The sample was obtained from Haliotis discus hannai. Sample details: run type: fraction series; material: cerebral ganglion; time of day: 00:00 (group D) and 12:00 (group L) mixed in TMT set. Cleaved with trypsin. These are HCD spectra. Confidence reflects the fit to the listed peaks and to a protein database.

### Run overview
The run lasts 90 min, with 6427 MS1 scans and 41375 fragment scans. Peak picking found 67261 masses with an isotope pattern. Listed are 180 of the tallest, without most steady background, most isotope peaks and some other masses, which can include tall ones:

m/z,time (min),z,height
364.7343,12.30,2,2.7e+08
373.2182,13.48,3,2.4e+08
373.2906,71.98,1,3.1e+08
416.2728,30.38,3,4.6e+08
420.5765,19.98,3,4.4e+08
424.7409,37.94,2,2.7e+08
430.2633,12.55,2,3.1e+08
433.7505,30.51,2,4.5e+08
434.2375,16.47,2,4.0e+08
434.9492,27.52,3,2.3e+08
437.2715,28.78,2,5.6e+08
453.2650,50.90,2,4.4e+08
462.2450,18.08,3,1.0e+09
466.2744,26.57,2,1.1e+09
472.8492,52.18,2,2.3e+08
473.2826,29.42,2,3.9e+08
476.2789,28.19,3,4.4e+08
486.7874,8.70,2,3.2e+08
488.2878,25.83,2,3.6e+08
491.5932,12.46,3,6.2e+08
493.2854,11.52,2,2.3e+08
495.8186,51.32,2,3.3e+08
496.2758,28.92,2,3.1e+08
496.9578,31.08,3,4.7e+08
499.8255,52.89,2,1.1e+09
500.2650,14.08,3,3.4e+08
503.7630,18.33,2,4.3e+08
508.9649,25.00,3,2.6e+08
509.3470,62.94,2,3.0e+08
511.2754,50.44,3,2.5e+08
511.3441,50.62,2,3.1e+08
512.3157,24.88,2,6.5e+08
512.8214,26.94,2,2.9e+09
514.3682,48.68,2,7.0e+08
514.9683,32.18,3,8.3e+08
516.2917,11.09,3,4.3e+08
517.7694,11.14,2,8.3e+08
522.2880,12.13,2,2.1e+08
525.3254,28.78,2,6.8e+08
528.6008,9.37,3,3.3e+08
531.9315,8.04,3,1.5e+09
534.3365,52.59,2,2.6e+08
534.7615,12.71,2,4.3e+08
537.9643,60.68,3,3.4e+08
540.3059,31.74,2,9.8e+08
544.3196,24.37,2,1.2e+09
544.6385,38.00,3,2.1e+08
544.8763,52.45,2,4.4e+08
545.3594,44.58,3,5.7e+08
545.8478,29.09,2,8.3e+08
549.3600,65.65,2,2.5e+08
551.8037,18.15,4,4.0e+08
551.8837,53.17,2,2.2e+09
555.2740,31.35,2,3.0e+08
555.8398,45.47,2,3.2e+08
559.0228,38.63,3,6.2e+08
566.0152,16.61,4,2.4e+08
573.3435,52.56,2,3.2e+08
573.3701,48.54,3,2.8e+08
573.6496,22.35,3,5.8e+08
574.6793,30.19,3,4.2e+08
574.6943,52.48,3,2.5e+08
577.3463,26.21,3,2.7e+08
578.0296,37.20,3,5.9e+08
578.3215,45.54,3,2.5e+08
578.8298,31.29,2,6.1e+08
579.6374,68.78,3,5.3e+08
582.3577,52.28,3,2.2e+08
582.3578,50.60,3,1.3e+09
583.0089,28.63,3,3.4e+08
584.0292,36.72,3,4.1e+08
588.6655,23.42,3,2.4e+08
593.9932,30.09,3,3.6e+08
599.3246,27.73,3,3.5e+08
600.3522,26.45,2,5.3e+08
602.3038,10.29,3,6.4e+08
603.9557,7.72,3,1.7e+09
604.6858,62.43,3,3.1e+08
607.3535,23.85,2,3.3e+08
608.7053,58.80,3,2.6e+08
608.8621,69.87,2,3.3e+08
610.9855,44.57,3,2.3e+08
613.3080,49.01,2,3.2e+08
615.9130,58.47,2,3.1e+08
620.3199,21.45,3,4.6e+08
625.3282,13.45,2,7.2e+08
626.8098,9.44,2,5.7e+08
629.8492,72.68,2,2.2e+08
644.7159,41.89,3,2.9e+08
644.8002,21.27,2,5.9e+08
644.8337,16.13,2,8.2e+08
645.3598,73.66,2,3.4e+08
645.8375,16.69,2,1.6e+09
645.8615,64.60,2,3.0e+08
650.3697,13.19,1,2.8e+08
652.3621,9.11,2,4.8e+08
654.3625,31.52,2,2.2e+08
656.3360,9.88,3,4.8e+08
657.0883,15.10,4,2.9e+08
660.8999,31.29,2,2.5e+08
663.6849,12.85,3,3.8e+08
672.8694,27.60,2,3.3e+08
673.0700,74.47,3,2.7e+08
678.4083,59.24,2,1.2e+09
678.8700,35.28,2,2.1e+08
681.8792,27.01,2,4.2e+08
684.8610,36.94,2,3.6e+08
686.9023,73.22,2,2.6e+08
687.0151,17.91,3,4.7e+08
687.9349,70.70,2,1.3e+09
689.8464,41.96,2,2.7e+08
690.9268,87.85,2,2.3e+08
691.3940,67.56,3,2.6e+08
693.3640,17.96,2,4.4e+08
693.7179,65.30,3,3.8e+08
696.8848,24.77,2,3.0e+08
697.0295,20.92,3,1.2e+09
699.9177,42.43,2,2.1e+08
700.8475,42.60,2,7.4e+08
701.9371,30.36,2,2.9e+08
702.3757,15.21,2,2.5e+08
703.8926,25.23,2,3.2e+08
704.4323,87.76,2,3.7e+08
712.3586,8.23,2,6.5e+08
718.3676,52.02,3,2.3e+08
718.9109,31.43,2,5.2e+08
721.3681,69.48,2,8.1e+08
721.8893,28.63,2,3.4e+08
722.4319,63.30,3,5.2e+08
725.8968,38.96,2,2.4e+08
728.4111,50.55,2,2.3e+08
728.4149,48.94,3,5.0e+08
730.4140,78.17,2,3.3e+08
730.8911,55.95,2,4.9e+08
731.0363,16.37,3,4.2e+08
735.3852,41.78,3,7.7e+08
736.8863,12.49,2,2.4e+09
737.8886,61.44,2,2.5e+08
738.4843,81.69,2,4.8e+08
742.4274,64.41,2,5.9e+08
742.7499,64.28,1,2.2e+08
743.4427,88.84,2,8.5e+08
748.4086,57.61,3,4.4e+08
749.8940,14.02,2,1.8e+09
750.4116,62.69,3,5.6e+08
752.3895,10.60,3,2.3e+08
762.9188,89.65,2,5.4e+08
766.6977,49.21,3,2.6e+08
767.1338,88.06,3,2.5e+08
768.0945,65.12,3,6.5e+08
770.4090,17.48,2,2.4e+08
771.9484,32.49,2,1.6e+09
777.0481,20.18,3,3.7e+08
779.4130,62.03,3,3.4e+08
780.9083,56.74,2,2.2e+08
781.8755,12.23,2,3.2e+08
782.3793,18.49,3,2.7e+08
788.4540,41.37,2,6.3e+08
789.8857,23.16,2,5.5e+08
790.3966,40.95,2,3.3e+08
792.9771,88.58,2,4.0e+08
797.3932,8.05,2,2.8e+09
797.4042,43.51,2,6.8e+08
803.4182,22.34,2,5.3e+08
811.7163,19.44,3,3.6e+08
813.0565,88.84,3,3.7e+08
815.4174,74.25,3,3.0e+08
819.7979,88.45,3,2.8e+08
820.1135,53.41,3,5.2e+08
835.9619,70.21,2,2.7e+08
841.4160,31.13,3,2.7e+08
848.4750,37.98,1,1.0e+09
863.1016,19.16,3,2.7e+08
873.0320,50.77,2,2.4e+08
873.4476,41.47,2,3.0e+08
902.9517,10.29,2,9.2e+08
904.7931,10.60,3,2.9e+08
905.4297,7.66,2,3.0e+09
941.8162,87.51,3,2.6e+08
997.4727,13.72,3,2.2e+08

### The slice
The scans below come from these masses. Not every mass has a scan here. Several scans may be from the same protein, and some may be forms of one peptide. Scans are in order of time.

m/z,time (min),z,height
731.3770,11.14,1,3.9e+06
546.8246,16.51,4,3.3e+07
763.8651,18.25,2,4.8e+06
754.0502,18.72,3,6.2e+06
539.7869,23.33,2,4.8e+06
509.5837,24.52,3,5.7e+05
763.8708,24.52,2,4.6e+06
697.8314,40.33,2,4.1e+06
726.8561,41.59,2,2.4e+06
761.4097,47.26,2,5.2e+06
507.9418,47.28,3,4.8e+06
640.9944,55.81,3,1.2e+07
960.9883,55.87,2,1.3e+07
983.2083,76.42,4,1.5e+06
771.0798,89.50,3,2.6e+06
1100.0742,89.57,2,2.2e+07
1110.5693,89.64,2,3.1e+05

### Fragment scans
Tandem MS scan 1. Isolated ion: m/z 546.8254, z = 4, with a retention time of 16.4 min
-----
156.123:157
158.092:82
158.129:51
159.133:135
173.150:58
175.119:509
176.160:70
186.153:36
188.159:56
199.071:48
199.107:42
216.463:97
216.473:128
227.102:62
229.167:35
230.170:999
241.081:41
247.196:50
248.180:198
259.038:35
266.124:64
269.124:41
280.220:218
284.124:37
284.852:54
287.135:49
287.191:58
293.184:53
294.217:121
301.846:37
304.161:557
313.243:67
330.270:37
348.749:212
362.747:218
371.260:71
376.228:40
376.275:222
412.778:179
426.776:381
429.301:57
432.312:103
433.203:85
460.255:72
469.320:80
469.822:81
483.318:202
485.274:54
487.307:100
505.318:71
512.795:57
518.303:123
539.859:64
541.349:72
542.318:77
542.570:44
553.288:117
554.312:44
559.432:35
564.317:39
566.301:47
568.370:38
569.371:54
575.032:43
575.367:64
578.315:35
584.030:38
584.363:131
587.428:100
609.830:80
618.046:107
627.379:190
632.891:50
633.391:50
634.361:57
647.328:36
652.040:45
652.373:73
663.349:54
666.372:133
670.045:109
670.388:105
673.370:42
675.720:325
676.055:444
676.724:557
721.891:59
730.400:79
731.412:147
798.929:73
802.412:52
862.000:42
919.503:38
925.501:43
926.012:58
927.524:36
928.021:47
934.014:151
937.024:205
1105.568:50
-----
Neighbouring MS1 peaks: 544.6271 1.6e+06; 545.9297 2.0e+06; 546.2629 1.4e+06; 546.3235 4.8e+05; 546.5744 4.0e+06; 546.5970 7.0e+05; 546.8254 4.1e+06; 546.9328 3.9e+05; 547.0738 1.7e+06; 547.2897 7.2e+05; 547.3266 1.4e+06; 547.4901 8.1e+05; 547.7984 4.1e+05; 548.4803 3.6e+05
Sequence: [TMT6plex]-K[TMT6plex]HQLLGEK[TMT6plex]EEER as its M+1 isotope
P(correct): 99%
Protein: glutathione transferase (B3VDE4, Haliotis discus)
Peak annotations:
y1 175.119
y2 304.161
y3 433.203
y5 919.503
y5^2+ 460.255
y7 1105.568
y7^2+ 553.288
y8^2+ 609.830
y9^2+ 666.372
y10^2+ 730.400
y11^2+ 798.929
b1 587.428
b1^2+ 294.217
b2^2+ 362.747
b3^2+ 426.776
b3^3+ 284.852
b4^2+ 483.318
b5^2+ 539.859
b6^2+ 568.370
b7^2+ 632.891
b8^3+ 541.349
b9^3+ 584.363
b10^3+ 627.379
b11^3+ 670.388
y1-NH3 158.092
y2-NH3 287.135
y10-NH3^2+ 721.891
a1 559.432
prec-NH3^4+ 542.318
int GEK[TMT6plex]E 673.370
cleaved tag 230.170
prec-NH3^4+ iso1 542.570
b7^2+ iso1 633.391

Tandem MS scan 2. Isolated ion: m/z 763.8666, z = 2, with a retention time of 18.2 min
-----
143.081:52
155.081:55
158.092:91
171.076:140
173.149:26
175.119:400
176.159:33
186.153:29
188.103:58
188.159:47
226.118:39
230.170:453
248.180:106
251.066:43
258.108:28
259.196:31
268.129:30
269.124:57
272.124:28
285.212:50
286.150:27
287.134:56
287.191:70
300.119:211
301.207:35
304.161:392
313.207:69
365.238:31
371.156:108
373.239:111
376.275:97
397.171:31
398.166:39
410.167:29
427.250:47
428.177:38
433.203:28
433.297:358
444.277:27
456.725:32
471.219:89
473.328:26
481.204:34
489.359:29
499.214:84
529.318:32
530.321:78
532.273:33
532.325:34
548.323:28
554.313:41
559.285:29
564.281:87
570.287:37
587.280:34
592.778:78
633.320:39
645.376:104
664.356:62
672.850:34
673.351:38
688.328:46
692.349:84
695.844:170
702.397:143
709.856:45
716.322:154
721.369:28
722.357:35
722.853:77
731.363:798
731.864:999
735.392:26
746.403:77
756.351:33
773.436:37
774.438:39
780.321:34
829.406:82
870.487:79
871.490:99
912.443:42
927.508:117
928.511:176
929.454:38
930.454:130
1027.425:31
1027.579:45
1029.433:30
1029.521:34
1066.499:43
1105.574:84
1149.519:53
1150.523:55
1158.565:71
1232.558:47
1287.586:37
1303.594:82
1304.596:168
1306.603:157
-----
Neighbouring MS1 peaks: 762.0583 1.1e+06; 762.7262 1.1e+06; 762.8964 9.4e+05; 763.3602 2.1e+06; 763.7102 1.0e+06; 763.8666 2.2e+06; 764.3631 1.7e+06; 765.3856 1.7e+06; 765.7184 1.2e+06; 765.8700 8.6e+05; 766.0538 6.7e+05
Sequence: [TMT6plex]-M[Oxidation]NC[Carbamidomethyl]ELTVEER as its M+1 isotope
P(correct): 90%
Protein: 14-3-3 protein epsilon (A0A977THL8, Haliotis discus)
Peak annotations:
y1 175.119
y2 304.161
y3 433.203
y4 532.273
y5 633.320
y6 746.403
y9 1149.519
b4 780.321
y1-NH3 158.092
y2-H2O 286.150
y2-NH3 287.134
b2-CH4SO 427.250
b3-CH4SO 587.280
b4-CH4SO 716.322
b5-CH4SO 829.406
b6-CH4SO 930.454
b7-CH4SO 1029.521
b8-CH4SO 1158.565
prec-CH4SO^2+ 731.363
cleaved tag 230.170
prec-CH4SO^2+ iso1 731.864
y9 iso1 1150.523

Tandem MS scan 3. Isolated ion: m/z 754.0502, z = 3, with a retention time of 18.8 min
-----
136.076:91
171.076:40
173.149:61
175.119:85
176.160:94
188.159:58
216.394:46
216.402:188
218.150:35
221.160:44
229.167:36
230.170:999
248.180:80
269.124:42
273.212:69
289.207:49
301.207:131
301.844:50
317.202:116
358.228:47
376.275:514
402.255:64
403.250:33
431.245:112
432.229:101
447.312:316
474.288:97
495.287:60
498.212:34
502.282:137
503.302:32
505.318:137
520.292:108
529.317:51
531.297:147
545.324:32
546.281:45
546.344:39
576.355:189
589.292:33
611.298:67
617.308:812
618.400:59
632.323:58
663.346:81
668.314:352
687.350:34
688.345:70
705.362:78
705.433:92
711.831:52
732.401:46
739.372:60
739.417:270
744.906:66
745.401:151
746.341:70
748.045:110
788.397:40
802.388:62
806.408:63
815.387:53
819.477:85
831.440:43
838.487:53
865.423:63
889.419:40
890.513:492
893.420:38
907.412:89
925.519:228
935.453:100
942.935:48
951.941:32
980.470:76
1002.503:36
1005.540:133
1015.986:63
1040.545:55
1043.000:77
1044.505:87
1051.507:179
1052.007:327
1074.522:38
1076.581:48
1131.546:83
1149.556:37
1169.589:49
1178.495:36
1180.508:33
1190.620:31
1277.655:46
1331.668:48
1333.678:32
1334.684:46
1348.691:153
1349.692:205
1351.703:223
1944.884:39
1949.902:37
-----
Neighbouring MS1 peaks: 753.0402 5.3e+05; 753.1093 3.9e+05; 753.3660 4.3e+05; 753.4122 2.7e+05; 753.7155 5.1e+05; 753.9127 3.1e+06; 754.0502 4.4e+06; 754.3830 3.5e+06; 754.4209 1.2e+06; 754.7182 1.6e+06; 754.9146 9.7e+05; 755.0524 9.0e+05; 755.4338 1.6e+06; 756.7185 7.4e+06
Sequence: [TMT6plex]-ATESSTEREDSVYEAK[TMT6plex]
P(correct): 99%
Protein: 14-3-3 protein epsilon (A0A977THL8, Haliotis discus)
Peak annotations:
y1 376.275
y2 447.312
y3 576.355
y4 739.417
y5 838.487
y6 925.519
y7 1040.545
y8 1169.589
y9^2+ 663.346
y13^2+ 865.423
y15^2+ 980.470
b1 301.207
b2 402.255
b3 531.297
b5 705.362
b6 806.408
b7 935.453
b8^2+ 546.281
b10^2+ 668.314
b11^2+ 711.831
b14^2+ 907.412
b15^2+ 942.935
b5-H2O 687.350
b6-H2O 788.397
b8-NH3 1074.522
a1 273.212
a3 503.302
prec-H2O^3+ 748.045
immonium Y 136.076
cleaved tag 230.170

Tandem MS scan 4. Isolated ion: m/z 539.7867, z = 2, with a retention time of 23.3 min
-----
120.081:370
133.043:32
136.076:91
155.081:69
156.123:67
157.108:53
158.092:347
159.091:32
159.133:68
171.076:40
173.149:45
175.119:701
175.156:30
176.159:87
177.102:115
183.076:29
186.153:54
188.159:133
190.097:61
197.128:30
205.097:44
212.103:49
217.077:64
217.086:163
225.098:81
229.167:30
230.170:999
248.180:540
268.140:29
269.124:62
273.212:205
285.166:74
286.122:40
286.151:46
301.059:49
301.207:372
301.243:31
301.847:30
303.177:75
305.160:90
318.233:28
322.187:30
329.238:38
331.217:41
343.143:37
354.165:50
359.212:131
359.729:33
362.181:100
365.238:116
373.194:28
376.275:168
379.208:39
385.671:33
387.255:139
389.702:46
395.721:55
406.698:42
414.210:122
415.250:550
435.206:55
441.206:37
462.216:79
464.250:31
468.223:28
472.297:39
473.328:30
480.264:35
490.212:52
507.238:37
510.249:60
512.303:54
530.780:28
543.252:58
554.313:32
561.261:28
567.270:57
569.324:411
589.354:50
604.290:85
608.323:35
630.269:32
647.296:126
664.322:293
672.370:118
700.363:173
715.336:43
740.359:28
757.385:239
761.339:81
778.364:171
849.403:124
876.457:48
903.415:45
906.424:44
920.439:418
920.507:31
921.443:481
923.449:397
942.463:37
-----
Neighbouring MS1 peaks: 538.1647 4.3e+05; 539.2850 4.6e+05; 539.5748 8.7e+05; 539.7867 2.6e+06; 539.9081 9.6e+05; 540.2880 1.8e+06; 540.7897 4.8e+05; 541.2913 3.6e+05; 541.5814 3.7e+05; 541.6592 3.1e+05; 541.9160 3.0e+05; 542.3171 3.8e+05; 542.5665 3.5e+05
Sequence: [TMT6plex]-ANPGMGFR
P(correct): 99%
Protein: Sodium/potassium-transporting ATPase subunit beta (A0A386IQA0, Haliotis discus)
Peak annotations:
y1 175.119
y2 322.187
y3 379.208
y4 510.249
y5 567.270
y6 664.322
y7 778.364
b1 301.207
b2 415.250
b3 512.303
b4 569.324
b5 700.363
b6 757.385
y1-H2O 157.108
y1-NH3 158.092
y2-NH3 305.160
y3-NH3 362.181
y6-NH3 647.296
y7-NH3 761.339
b6-NH3 740.359
a1 273.212
a2 387.255
a5 672.370
prec-H2O^2+ 530.780
int PG 155.081
int GF-CO 177.102
int GF 205.097
int NP 212.103
int NPG 269.124
int PGM 286.122
int PGMG 343.143
int PGMGF 490.212
immonium F 120.081
cleaved tag 230.170

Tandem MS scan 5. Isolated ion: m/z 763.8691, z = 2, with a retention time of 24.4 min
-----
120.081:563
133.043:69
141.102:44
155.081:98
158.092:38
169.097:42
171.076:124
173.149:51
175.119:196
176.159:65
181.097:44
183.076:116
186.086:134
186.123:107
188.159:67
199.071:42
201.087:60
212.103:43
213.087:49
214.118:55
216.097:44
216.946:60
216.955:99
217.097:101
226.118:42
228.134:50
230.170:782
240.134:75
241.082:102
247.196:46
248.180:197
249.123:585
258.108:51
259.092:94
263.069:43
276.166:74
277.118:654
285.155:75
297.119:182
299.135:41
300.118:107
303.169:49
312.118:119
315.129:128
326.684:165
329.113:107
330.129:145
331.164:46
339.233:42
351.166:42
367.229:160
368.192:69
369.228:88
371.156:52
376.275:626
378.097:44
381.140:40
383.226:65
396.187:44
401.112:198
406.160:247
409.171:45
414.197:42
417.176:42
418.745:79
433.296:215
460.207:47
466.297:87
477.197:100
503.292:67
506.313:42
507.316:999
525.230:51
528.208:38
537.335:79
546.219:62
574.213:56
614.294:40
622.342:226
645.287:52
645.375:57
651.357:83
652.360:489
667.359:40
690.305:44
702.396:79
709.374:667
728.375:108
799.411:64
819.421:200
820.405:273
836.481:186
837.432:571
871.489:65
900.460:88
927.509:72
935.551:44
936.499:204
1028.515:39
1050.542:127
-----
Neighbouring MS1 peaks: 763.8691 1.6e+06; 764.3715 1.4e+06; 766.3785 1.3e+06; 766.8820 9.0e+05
Sequence: FEEANVQSDMK[TMT6plex]
P(correct): 99%
Protein: Heat shock protein 70 (Q2MJK5, Haliotis discus)
Peak annotations:
y1 376.275
y2 507.316
y3 622.342
y4 709.374
y5 837.432
y6 936.499
y7 1050.542
b2 277.118
b3 406.160
b4 477.197
b6 690.305
y5-H2O 819.421
y5-NH3 820.405
b5-NH3 574.213
a2 249.123
int AN-CO 158.092
int EA-H2O 183.076
int AN 186.086
int NV-CO 186.123
int EA 201.087
int NV 214.118
int QS 216.097
int VQ 228.134
int EE-H2O 241.082
int EE 259.092
int ANV 285.155
int EAN-H2O 297.119
int EEA-H2O 312.118
int EAN 315.129
int EEA 330.129
int EANV 414.197
immonium F 120.081
cleaved tag 230.170

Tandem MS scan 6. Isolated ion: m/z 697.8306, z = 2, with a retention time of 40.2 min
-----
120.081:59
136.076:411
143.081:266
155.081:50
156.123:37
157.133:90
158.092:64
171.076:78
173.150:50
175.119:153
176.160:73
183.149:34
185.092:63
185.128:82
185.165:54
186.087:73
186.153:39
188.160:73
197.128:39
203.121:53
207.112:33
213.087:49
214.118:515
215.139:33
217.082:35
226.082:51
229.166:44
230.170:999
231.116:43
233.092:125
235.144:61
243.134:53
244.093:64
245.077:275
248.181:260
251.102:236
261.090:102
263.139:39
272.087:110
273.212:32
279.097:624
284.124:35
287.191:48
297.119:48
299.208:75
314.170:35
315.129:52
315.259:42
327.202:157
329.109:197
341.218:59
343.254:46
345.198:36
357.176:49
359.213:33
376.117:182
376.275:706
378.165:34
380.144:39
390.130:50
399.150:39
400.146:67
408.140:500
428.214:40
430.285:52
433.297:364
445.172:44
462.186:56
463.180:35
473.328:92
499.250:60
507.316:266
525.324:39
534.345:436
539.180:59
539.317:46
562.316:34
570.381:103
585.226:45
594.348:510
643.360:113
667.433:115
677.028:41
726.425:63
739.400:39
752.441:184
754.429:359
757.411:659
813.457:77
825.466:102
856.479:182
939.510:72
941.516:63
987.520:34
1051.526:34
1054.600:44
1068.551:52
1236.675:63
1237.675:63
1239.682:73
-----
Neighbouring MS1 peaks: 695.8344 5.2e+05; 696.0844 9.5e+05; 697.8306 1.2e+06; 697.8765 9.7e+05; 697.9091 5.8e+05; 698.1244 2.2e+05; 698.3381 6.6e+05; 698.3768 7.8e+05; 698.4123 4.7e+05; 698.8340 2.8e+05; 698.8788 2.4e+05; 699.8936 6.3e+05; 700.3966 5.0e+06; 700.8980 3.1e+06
Sequence: YDEMVYSMK[TMT6plex]
P(correct): 99%
Protein: 14-3-3 protein epsilon (A0A977THL8, Haliotis discus)
Peak annotations:
y1 376.275
y2 507.316
y3 594.348
y4 757.411
y5 856.479
y6 987.520
b2 279.097
b3 408.140
b4 539.180
y4-H2O 739.400
b2-H2O 261.090
b3-H2O 390.130
a2 251.102
a3 380.144
int DEM 376.117
immonium Y 136.076
cleaved tag 230.170

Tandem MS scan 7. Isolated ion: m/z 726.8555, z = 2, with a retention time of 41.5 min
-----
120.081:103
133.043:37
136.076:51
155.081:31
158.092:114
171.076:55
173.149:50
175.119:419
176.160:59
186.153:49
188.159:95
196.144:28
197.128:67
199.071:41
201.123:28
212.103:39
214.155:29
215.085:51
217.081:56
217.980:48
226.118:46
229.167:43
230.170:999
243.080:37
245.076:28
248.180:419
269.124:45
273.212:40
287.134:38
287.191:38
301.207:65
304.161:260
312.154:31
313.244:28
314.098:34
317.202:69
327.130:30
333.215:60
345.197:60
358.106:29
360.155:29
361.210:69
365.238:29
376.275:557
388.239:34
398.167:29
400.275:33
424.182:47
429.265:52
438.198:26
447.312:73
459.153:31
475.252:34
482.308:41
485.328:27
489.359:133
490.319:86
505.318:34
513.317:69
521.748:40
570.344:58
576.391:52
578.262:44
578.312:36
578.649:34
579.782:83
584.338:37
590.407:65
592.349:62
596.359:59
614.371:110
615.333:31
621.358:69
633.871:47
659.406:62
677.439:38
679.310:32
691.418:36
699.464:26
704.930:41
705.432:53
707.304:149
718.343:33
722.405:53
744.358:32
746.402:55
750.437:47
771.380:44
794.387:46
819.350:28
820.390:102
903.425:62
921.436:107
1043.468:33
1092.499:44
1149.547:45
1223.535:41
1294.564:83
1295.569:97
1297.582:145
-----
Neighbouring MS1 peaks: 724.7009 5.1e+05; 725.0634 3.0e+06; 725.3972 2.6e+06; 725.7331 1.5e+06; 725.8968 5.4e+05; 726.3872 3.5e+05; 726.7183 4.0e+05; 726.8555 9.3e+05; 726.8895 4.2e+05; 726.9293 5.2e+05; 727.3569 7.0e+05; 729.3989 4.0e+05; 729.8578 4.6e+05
Sequence: [TMT6plex]-MNCELTVEER
P(correct): 99%
Protein: 14-3-3 protein epsilon (A0A977THL8, Haliotis discus)
Peak annotations:
y1 175.119
y2 304.161
y6 746.402
y9 1092.499
b1 361.210
b2 475.252
b3 578.262
b4 707.304
b5 820.390
b6 921.436
b8 1149.547
y1-NH3 158.092
y2-NH3 287.134
b6-H2O 903.425
a1 333.215
a4 679.310
prec-NH3^2+ 718.343
cleaved tag 230.170

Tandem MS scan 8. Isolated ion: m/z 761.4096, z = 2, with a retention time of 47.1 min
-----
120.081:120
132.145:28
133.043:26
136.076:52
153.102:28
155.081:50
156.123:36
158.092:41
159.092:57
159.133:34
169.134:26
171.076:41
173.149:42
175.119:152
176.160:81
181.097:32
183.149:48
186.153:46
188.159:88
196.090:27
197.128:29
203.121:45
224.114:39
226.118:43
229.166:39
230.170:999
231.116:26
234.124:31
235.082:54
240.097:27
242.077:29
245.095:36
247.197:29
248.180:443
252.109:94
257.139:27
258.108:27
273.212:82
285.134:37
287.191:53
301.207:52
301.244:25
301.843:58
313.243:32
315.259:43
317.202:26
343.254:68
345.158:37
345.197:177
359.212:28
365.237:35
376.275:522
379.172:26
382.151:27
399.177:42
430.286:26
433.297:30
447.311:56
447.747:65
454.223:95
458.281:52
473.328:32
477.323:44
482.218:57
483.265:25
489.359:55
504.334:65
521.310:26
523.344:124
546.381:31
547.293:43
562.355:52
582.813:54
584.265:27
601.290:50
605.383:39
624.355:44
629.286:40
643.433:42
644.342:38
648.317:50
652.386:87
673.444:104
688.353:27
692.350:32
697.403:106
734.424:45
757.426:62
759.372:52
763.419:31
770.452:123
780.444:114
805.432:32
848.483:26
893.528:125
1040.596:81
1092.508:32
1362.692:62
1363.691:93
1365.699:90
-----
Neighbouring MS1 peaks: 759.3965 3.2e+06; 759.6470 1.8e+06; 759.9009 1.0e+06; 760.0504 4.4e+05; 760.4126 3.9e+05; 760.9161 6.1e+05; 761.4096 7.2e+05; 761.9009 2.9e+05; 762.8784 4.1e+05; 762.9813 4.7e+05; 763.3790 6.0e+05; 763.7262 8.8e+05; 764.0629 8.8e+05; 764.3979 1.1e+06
Sequence: MVNHFIQEFK[TMT6plex]
P(correct): 99%
Protein: Heat shock protein 70 (Q2MJK5, Haliotis discus)
Peak annotations:
y1 376.275
y2 523.344
y3 652.386
y4 780.444
y5 893.528
y6 1040.596
b2 231.116
b3 345.158
b4 482.218
b5 629.286
y4-NH3 763.419
a2 203.121
a4 454.223
a5 601.290
int NHF 399.177
immonium F 120.081
cleaved tag 230.170

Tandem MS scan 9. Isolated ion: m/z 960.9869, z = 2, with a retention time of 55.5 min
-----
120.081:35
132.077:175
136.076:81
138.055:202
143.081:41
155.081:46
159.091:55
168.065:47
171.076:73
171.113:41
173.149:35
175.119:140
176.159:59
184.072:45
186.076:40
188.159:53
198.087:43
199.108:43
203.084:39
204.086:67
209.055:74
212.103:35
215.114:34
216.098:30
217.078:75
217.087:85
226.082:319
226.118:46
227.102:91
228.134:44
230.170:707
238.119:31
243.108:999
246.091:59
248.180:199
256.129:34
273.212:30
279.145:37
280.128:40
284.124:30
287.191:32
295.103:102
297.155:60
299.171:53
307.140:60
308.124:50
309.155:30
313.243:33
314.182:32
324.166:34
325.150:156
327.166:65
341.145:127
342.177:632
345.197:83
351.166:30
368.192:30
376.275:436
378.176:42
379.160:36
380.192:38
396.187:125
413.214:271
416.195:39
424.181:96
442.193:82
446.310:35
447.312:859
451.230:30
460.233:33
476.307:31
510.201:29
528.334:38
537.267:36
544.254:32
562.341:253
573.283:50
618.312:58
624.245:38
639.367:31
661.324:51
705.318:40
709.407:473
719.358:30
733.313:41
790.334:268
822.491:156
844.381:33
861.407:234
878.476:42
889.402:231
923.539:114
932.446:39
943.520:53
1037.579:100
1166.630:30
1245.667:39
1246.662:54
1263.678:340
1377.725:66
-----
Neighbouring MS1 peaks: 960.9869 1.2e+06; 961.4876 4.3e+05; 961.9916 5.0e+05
Sequence: NQVAMNPENTIFDAK[TMT6plex]
P(correct): 99%
Protein: Heat shock protein 70 (Q2MJK5, Haliotis discus)
Peak annotations:
y1 376.275
y2 447.312
y3 562.341
y4 709.407
y5 822.491
y6 923.539
y7 1037.579
y8 1166.630
y9 1263.678
y10 1377.725
b2 243.108
b3 342.177
b4 413.214
b5 544.254
y9-H2O 1245.667
b2-NH3 226.082
b3-H2O 324.166
b3-NH3 325.150
b4-NH3 396.187
a2 215.114
a3 314.182
int VA 171.113
int NT-H2O 198.087
int PE-CO 199.108
int AM 203.084
int NP 212.103
int NT 216.098
int PE 227.102
int QV 228.134
int MN 246.091
int QVA 299.171
int NPE 341.145
int VAMN 416.195
int PENT 442.193
immonium F 120.081
cleaved tag 230.170
y9-H2O iso1 1246.662

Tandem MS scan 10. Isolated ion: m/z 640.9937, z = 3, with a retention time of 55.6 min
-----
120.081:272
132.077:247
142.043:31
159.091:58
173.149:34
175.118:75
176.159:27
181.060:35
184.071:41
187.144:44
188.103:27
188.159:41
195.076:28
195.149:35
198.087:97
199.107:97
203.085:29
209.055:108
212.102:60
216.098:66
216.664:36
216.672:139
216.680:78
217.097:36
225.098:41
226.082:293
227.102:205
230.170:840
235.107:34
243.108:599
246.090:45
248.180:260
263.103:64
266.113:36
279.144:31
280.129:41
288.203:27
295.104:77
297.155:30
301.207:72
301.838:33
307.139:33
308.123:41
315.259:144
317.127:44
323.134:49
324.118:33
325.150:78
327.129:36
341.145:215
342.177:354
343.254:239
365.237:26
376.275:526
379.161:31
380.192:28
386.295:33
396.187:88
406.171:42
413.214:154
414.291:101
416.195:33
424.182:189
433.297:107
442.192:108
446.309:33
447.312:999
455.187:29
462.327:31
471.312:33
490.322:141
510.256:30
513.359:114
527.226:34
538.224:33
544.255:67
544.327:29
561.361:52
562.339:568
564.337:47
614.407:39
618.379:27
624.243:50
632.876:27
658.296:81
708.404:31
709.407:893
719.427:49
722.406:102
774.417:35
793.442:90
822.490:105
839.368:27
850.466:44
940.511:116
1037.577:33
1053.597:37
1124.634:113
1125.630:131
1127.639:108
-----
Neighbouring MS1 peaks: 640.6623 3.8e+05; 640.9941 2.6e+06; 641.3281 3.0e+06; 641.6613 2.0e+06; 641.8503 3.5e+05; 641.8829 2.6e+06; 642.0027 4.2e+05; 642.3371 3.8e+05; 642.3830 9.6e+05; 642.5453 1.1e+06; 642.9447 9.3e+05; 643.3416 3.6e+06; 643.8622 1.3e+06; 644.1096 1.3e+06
Same neutral mass as scan 9, at another charge and at about the same time. The peaks in common include that scan's b4, b5, y1, y2, y3, y4, y5 and y7.
Sequence: NQVAMNPENTIFDAK[TMT6plex]
P(correct): 99%
Protein: Heat shock protein 70 (Q2MJK5, Haliotis discus)
Peak annotations:
y1 376.275
y2 447.312
y3 562.339
y4 709.407
y5 822.490
y7 1037.577
b2 243.108
b3 342.177
b4 413.214
b5 544.255
b6 658.296
y3-H2O 544.327
b2-H2O 225.098
b2-NH3 226.082
b3-NH3 325.150
b4-NH3 396.187
b5-NH3 527.226
int NT-CO 188.103
int NT-H2O 198.087
int PE-CO 199.107
int AM 203.085
int NP 212.102
int NT 216.098
int PE 227.102
int FD-CO 235.107
int MN 246.090
int FD 263.103
int AMN 317.127
int NPE-H2O 323.134
int NPE 341.145
int VAMN 416.195
int PENT 442.192
int NPEN 455.187
immonium F 120.081
cleaved tag 230.170

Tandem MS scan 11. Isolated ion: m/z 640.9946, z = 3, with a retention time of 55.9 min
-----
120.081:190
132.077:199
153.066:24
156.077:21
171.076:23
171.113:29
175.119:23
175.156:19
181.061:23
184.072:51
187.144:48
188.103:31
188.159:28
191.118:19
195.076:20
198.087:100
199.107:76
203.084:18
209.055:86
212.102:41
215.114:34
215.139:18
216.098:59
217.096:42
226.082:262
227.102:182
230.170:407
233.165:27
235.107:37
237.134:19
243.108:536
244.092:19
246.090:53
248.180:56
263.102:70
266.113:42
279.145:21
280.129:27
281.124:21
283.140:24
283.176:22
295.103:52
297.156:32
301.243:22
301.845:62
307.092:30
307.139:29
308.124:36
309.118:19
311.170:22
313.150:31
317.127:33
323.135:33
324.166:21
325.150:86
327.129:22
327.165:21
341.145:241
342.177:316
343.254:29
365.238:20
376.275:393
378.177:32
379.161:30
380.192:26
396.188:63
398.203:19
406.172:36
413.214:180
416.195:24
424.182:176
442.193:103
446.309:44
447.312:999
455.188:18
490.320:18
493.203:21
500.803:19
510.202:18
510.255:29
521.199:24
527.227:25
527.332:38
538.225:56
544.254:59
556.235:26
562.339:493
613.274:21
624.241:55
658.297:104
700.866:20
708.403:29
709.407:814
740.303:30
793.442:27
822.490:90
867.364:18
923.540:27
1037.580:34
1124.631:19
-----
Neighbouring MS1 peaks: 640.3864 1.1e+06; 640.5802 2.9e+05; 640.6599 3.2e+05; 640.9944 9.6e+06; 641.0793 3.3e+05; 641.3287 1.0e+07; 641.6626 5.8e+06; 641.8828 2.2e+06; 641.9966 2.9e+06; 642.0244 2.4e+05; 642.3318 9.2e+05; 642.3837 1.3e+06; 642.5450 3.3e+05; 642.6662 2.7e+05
Same precursor as scan 10 and at about the same time. Recurring here: scan 10's b5, b6, y1, y2, y3, y4, y5 and y7.
Sequence: NQVAMNPENTIFDAK[TMT6plex]
P(correct): 99%
Protein: Heat shock protein 70 (Q2MJK5, Haliotis discus)
Peak annotations:
y1 376.275
y2 447.312
y3 562.339
y4 709.407
y5 822.490
y6 923.540
y7 1037.580
b2 243.108
b3 342.177
b4 413.214
b5 544.254
b6 658.297
b2-NH3 226.082
b3-H2O 324.166
b3-NH3 325.150
b4-NH3 396.188
b5-NH3 527.227
b8-NH3 867.364
a2 215.114
int VA 171.113
int TI-CO 187.144
int NT-CO 188.103
int NT-H2O 198.087
int PE-CO 199.107
int AM 203.084
int NP 212.102
int TI 215.139
int NT 216.098
int PE 227.102
int FD-CO 235.107
int EN 244.092
int MN 246.090
int FD 263.102
int AMN 317.127
int NPE-H2O 323.135
int NPE 341.145
int VAMN 416.195
int PENT 442.193
int NPEN 455.188
immonium F 120.081
cleaved tag 230.170

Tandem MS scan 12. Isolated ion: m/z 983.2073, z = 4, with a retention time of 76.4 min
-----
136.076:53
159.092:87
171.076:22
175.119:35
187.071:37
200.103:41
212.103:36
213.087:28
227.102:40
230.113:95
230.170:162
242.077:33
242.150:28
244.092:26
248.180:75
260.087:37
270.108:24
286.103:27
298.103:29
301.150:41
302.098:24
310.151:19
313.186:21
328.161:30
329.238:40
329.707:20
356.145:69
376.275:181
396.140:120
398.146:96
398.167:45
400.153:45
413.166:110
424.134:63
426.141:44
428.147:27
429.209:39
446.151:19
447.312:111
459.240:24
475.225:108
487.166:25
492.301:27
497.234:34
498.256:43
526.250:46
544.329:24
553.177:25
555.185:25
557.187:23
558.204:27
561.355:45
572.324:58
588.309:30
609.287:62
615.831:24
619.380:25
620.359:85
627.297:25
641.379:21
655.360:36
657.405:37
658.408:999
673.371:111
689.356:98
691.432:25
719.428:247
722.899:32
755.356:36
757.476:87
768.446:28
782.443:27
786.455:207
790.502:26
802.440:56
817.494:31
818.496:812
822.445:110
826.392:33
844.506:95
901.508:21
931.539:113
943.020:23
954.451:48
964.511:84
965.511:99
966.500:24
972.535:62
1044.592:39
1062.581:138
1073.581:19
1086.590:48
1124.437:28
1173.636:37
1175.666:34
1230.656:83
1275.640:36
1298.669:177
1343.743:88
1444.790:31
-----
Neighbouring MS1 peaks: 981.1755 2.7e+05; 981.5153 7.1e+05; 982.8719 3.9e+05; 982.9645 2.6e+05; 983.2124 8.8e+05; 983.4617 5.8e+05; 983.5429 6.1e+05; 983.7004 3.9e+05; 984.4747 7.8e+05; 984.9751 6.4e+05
Sequence: [TMT6plex]-DNLTLWTSDMQTEGEDSQK[TMT6plex]DQLQDVEGEDGS as its M+1 isotope
P(correct): 60%
Protein: 14-3-3 protein epsilon (A0A977THL8, Haliotis discus), if the peptide is right
Peak annotations:
b2 459.240
b3 572.324
b4 673.371
b5 786.455
b6 972.535
b7 1073.581
b9 1275.640
y3-H2O 260.087
y5-H2O 446.151
b4-H2O 655.360
b5-H2O 768.446
a3 544.329
immonium W 159.092
cleaved tag 230.170

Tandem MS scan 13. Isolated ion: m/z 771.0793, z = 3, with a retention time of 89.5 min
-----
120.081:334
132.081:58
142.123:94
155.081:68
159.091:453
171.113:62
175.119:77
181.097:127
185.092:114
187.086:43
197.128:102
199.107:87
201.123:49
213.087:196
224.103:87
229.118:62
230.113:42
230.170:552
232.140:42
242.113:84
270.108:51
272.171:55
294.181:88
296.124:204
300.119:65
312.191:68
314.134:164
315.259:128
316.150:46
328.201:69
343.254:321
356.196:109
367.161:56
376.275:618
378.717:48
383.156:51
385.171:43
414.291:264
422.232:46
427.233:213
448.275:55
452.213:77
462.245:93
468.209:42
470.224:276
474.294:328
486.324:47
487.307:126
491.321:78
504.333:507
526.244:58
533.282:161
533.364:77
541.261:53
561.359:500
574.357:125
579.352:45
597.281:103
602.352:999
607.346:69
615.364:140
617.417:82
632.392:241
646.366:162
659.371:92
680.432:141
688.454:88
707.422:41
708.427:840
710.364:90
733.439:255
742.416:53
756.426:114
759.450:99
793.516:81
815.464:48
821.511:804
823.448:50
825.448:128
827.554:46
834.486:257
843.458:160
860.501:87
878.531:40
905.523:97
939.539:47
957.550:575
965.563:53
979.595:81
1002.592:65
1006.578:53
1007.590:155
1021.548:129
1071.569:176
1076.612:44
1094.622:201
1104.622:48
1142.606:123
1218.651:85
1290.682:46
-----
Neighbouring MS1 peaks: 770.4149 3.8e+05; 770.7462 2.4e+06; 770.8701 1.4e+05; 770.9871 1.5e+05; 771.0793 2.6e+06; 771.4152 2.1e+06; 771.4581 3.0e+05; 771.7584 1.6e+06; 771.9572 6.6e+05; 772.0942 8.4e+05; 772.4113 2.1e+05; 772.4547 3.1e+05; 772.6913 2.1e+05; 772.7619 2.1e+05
Sequence: [TMT6plex]-IMQPGSLDAFPTLLAFM[Oxidation]GR as its M+1 isotope
P(correct): 99%
Protein: glutathione transferase (B3VDE4, Haliotis discus)
Peak annotations:
y1 175.119
y2 232.140
y4 526.244
y5 597.281
y6 710.364
y7 823.448
y9 1021.548
b1 343.254
b2 474.294
b3 602.352
b5 756.426
b6 843.458
b8 1071.569
b9 1142.606
y4-CH4SO 462.245
y5-CH4SO 533.282
y6-CH4SO 646.366
y7-CH4SO 759.450
y8-CH4SO 860.501
y9-CH4SO 957.550
y10-CH4SO 1104.622
y12-CH4SO 1290.682
b6-H2O 825.448
a1 315.259
a3 574.357
a6 815.464
int PGS-H2O 224.103
int PGS 242.113
int PTL-H2O 294.181
int PTL 312.191
int SLD 316.150
int PGSLD 470.224
int PGSLDA 541.261
immonium F 120.081
cleaved tag 230.170

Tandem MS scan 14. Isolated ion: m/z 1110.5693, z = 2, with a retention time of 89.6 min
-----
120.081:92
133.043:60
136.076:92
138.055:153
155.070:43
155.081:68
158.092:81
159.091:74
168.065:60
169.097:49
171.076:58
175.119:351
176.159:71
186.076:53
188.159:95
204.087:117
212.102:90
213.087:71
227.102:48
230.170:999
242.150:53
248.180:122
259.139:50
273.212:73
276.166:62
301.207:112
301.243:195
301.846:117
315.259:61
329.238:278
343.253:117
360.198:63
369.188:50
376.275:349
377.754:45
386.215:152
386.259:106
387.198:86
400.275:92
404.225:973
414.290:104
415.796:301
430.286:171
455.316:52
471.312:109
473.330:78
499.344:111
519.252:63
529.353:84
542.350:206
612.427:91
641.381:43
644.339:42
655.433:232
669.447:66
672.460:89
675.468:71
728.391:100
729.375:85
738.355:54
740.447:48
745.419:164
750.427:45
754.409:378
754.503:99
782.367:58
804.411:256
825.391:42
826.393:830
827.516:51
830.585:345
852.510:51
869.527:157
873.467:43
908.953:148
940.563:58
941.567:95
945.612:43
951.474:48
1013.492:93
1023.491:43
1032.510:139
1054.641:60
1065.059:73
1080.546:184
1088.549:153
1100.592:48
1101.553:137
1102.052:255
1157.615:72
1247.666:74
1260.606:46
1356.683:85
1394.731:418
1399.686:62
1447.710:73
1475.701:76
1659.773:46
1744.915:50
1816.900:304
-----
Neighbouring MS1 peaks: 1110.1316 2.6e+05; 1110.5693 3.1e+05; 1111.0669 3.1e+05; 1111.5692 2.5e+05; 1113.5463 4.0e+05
Sequence: [TMT6plex]-VTVC[Carbamidomethyl]DFPIYELLDQTR with a sodium ion in place of a proton (+21.982 Da) (unlocalised)
P(correct): 90%
Protein: glutathione transferase (B3VDE4, Haliotis discus)
Peak annotations:
y1 175.119
y2 276.166
y3 404.225
y4 519.252
y6 745.419
y10 1247.666
y11 1394.731
b1 329.238
b2 430.286
b3 529.353
b5 826.393
b10 1475.701
b13 1816.900
y1-NH3 158.092
y2-NH3 259.139
y3-H2O 386.215
y3-NH3 387.198
y6-NH3 728.391
a1 301.243
a10 1447.710
prec-H2O^2+ 1101.553
prec-NH3^2+ 1102.052
immonium F 120.081
immonium C(cam) 133.043
immonium Y 136.076
cleaved tag 230.170

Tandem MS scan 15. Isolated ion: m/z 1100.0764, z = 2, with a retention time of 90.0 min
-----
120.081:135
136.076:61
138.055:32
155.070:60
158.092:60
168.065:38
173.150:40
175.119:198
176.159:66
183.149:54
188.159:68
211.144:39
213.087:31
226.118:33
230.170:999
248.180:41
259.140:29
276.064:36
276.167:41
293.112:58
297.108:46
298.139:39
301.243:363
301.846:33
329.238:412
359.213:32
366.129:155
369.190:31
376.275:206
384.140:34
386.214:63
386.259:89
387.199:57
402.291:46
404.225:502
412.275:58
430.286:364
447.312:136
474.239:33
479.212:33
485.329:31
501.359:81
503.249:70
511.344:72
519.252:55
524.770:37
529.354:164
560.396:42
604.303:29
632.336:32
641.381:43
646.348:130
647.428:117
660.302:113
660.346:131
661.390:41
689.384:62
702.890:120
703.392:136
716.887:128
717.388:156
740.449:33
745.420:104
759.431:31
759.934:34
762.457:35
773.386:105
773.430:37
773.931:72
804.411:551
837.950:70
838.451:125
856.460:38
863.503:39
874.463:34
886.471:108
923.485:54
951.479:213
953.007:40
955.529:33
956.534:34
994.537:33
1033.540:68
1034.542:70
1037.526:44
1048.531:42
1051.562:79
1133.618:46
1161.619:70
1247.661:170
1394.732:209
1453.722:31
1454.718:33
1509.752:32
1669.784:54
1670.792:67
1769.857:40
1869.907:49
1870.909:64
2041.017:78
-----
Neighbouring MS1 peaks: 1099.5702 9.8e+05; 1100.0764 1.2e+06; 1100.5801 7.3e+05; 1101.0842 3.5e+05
Sequence: [TMT6plex]-VTVC[Carbamidomethyl]DFPIYELLDQTR as its M+1 isotope
P(correct): 99%
Protein: glutathione transferase (B3VDE4, Haliotis discus)
Peak annotations:
y1 175.119
y2 276.167
y3 404.225
y4 519.252
y5 632.336
y6 745.420
y7 874.463
y8 1037.526
y10 1247.661
y11 1394.732
y12 1509.752
y13 1669.784
y15 1869.907
b1 329.238
b2 430.286
b3 529.354
b4 689.384
b5 804.411
b6 951.479
b7 1048.531
b8 1161.619
b10 1453.722
y1-NH3 158.092
y2-NH3 259.140
y3-H2O 386.214
y3-NH3 387.199
b2-H2O 412.275
b3-H2O 511.344
a1 301.243
a2 402.291
a3 501.359
a4 661.390
a6 923.485
a8 1133.618
int PI-CO 183.149
int PI 211.144
int C[Carbamidomethyl]D 276.064
int YE 293.112
int PIYE 503.249
immonium F 120.081
immonium Y 136.076
cleaved tag 230.170
b10 iso1 1454.718
y13 iso1 1670.792
y15 iso1 1870.909

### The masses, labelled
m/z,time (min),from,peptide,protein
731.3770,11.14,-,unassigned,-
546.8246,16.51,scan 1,[TMT6plex]-K[TMT6plex]HQLLGEK[TMT6plex]EEER as its M+1 isotope,glutathione transferase (B3VDE4)
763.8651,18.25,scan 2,[TMT6plex]-M[Oxidation]NC[Carbamidomethyl]ELTVEER as its M+1 isotope,14-3-3 protein epsilon (A0A977THL8)
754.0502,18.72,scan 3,[TMT6plex]-ATESSTEREDSVYEAK[TMT6plex],14-3-3 protein epsilon (A0A977THL8)
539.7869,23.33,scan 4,[TMT6plex]-ANPGMGFR,Sodium/potassium-transporting ATPase subunit beta (A0A386IQA0)
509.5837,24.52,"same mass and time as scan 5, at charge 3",FEEANVQSDMK[TMT6plex],Heat shock protein 70 (Q2MJK5)
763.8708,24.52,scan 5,FEEANVQSDMK[TMT6plex],Heat shock protein 70 (Q2MJK5)
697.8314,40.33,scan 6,YDEMVYSMK[TMT6plex],14-3-3 protein epsilon (A0A977THL8)
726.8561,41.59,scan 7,[TMT6plex]-MNCELTVEER,14-3-3 protein epsilon (A0A977THL8)
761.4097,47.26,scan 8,MVNHFIQEFK[TMT6plex],Heat shock protein 70 (Q2MJK5)
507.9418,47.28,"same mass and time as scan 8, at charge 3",MVNHFIQEFK[TMT6plex],Heat shock protein 70 (Q2MJK5)
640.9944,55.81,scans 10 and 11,NQVAMNPENTIFDAK[TMT6plex],Heat shock protein 70 (Q2MJK5)
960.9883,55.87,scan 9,NQVAMNPENTIFDAK[TMT6plex],Heat shock protein 70 (Q2MJK5)
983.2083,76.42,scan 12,[TMT6plex]-DNLTLWTSDMQTEGEDSQK[TMT6plex]DQLQDVEGEDGS as its M+1 isotope (uncertain),"14-3-3 protein epsilon (A0A977THL8), if the peptide is right"
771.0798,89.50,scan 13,[TMT6plex]-IMQPGSLDAFPTLLAFM[Oxidation]GR as its M+1 isotope,glutathione transferase (B3VDE4)
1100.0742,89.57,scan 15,[TMT6plex]-VTVC[Carbamidomethyl]DFPIYELLDQTR as its M+1 isotope,glutathione transferase (B3VDE4)
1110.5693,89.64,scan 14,"[TMT6plex]-VTVC[Carbamidomethyl]DFPIYELLDQTR plus a sodium ion in place of a proton (+21.982 Da), site not determined",glutathione transferase (B3VDE4)

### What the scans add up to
- Scans 1, 13, 14 and 15: 3 peptides of glutathione transferase (B3VDE4, Haliotis discus). These scans cover residues 82-93 and 152-186 of its 215 residues.
- Scans 2, 3, 6 and 7: 3 peptides of 14-3-3 protein epsilon (A0A977THL8, Haliotis discus). These scans cover residues 5-20, 28-36 and 41-50 of its 266 residues. Scan 12 may belong here too.
- Scans 5, 8, 9, 10 and 11: 3 peptides of Heat shock protein 70 (Q2MJK5, Haliotis discus). These scans cover residues 56-70, 77-87 and 236-245 of its 655 residues.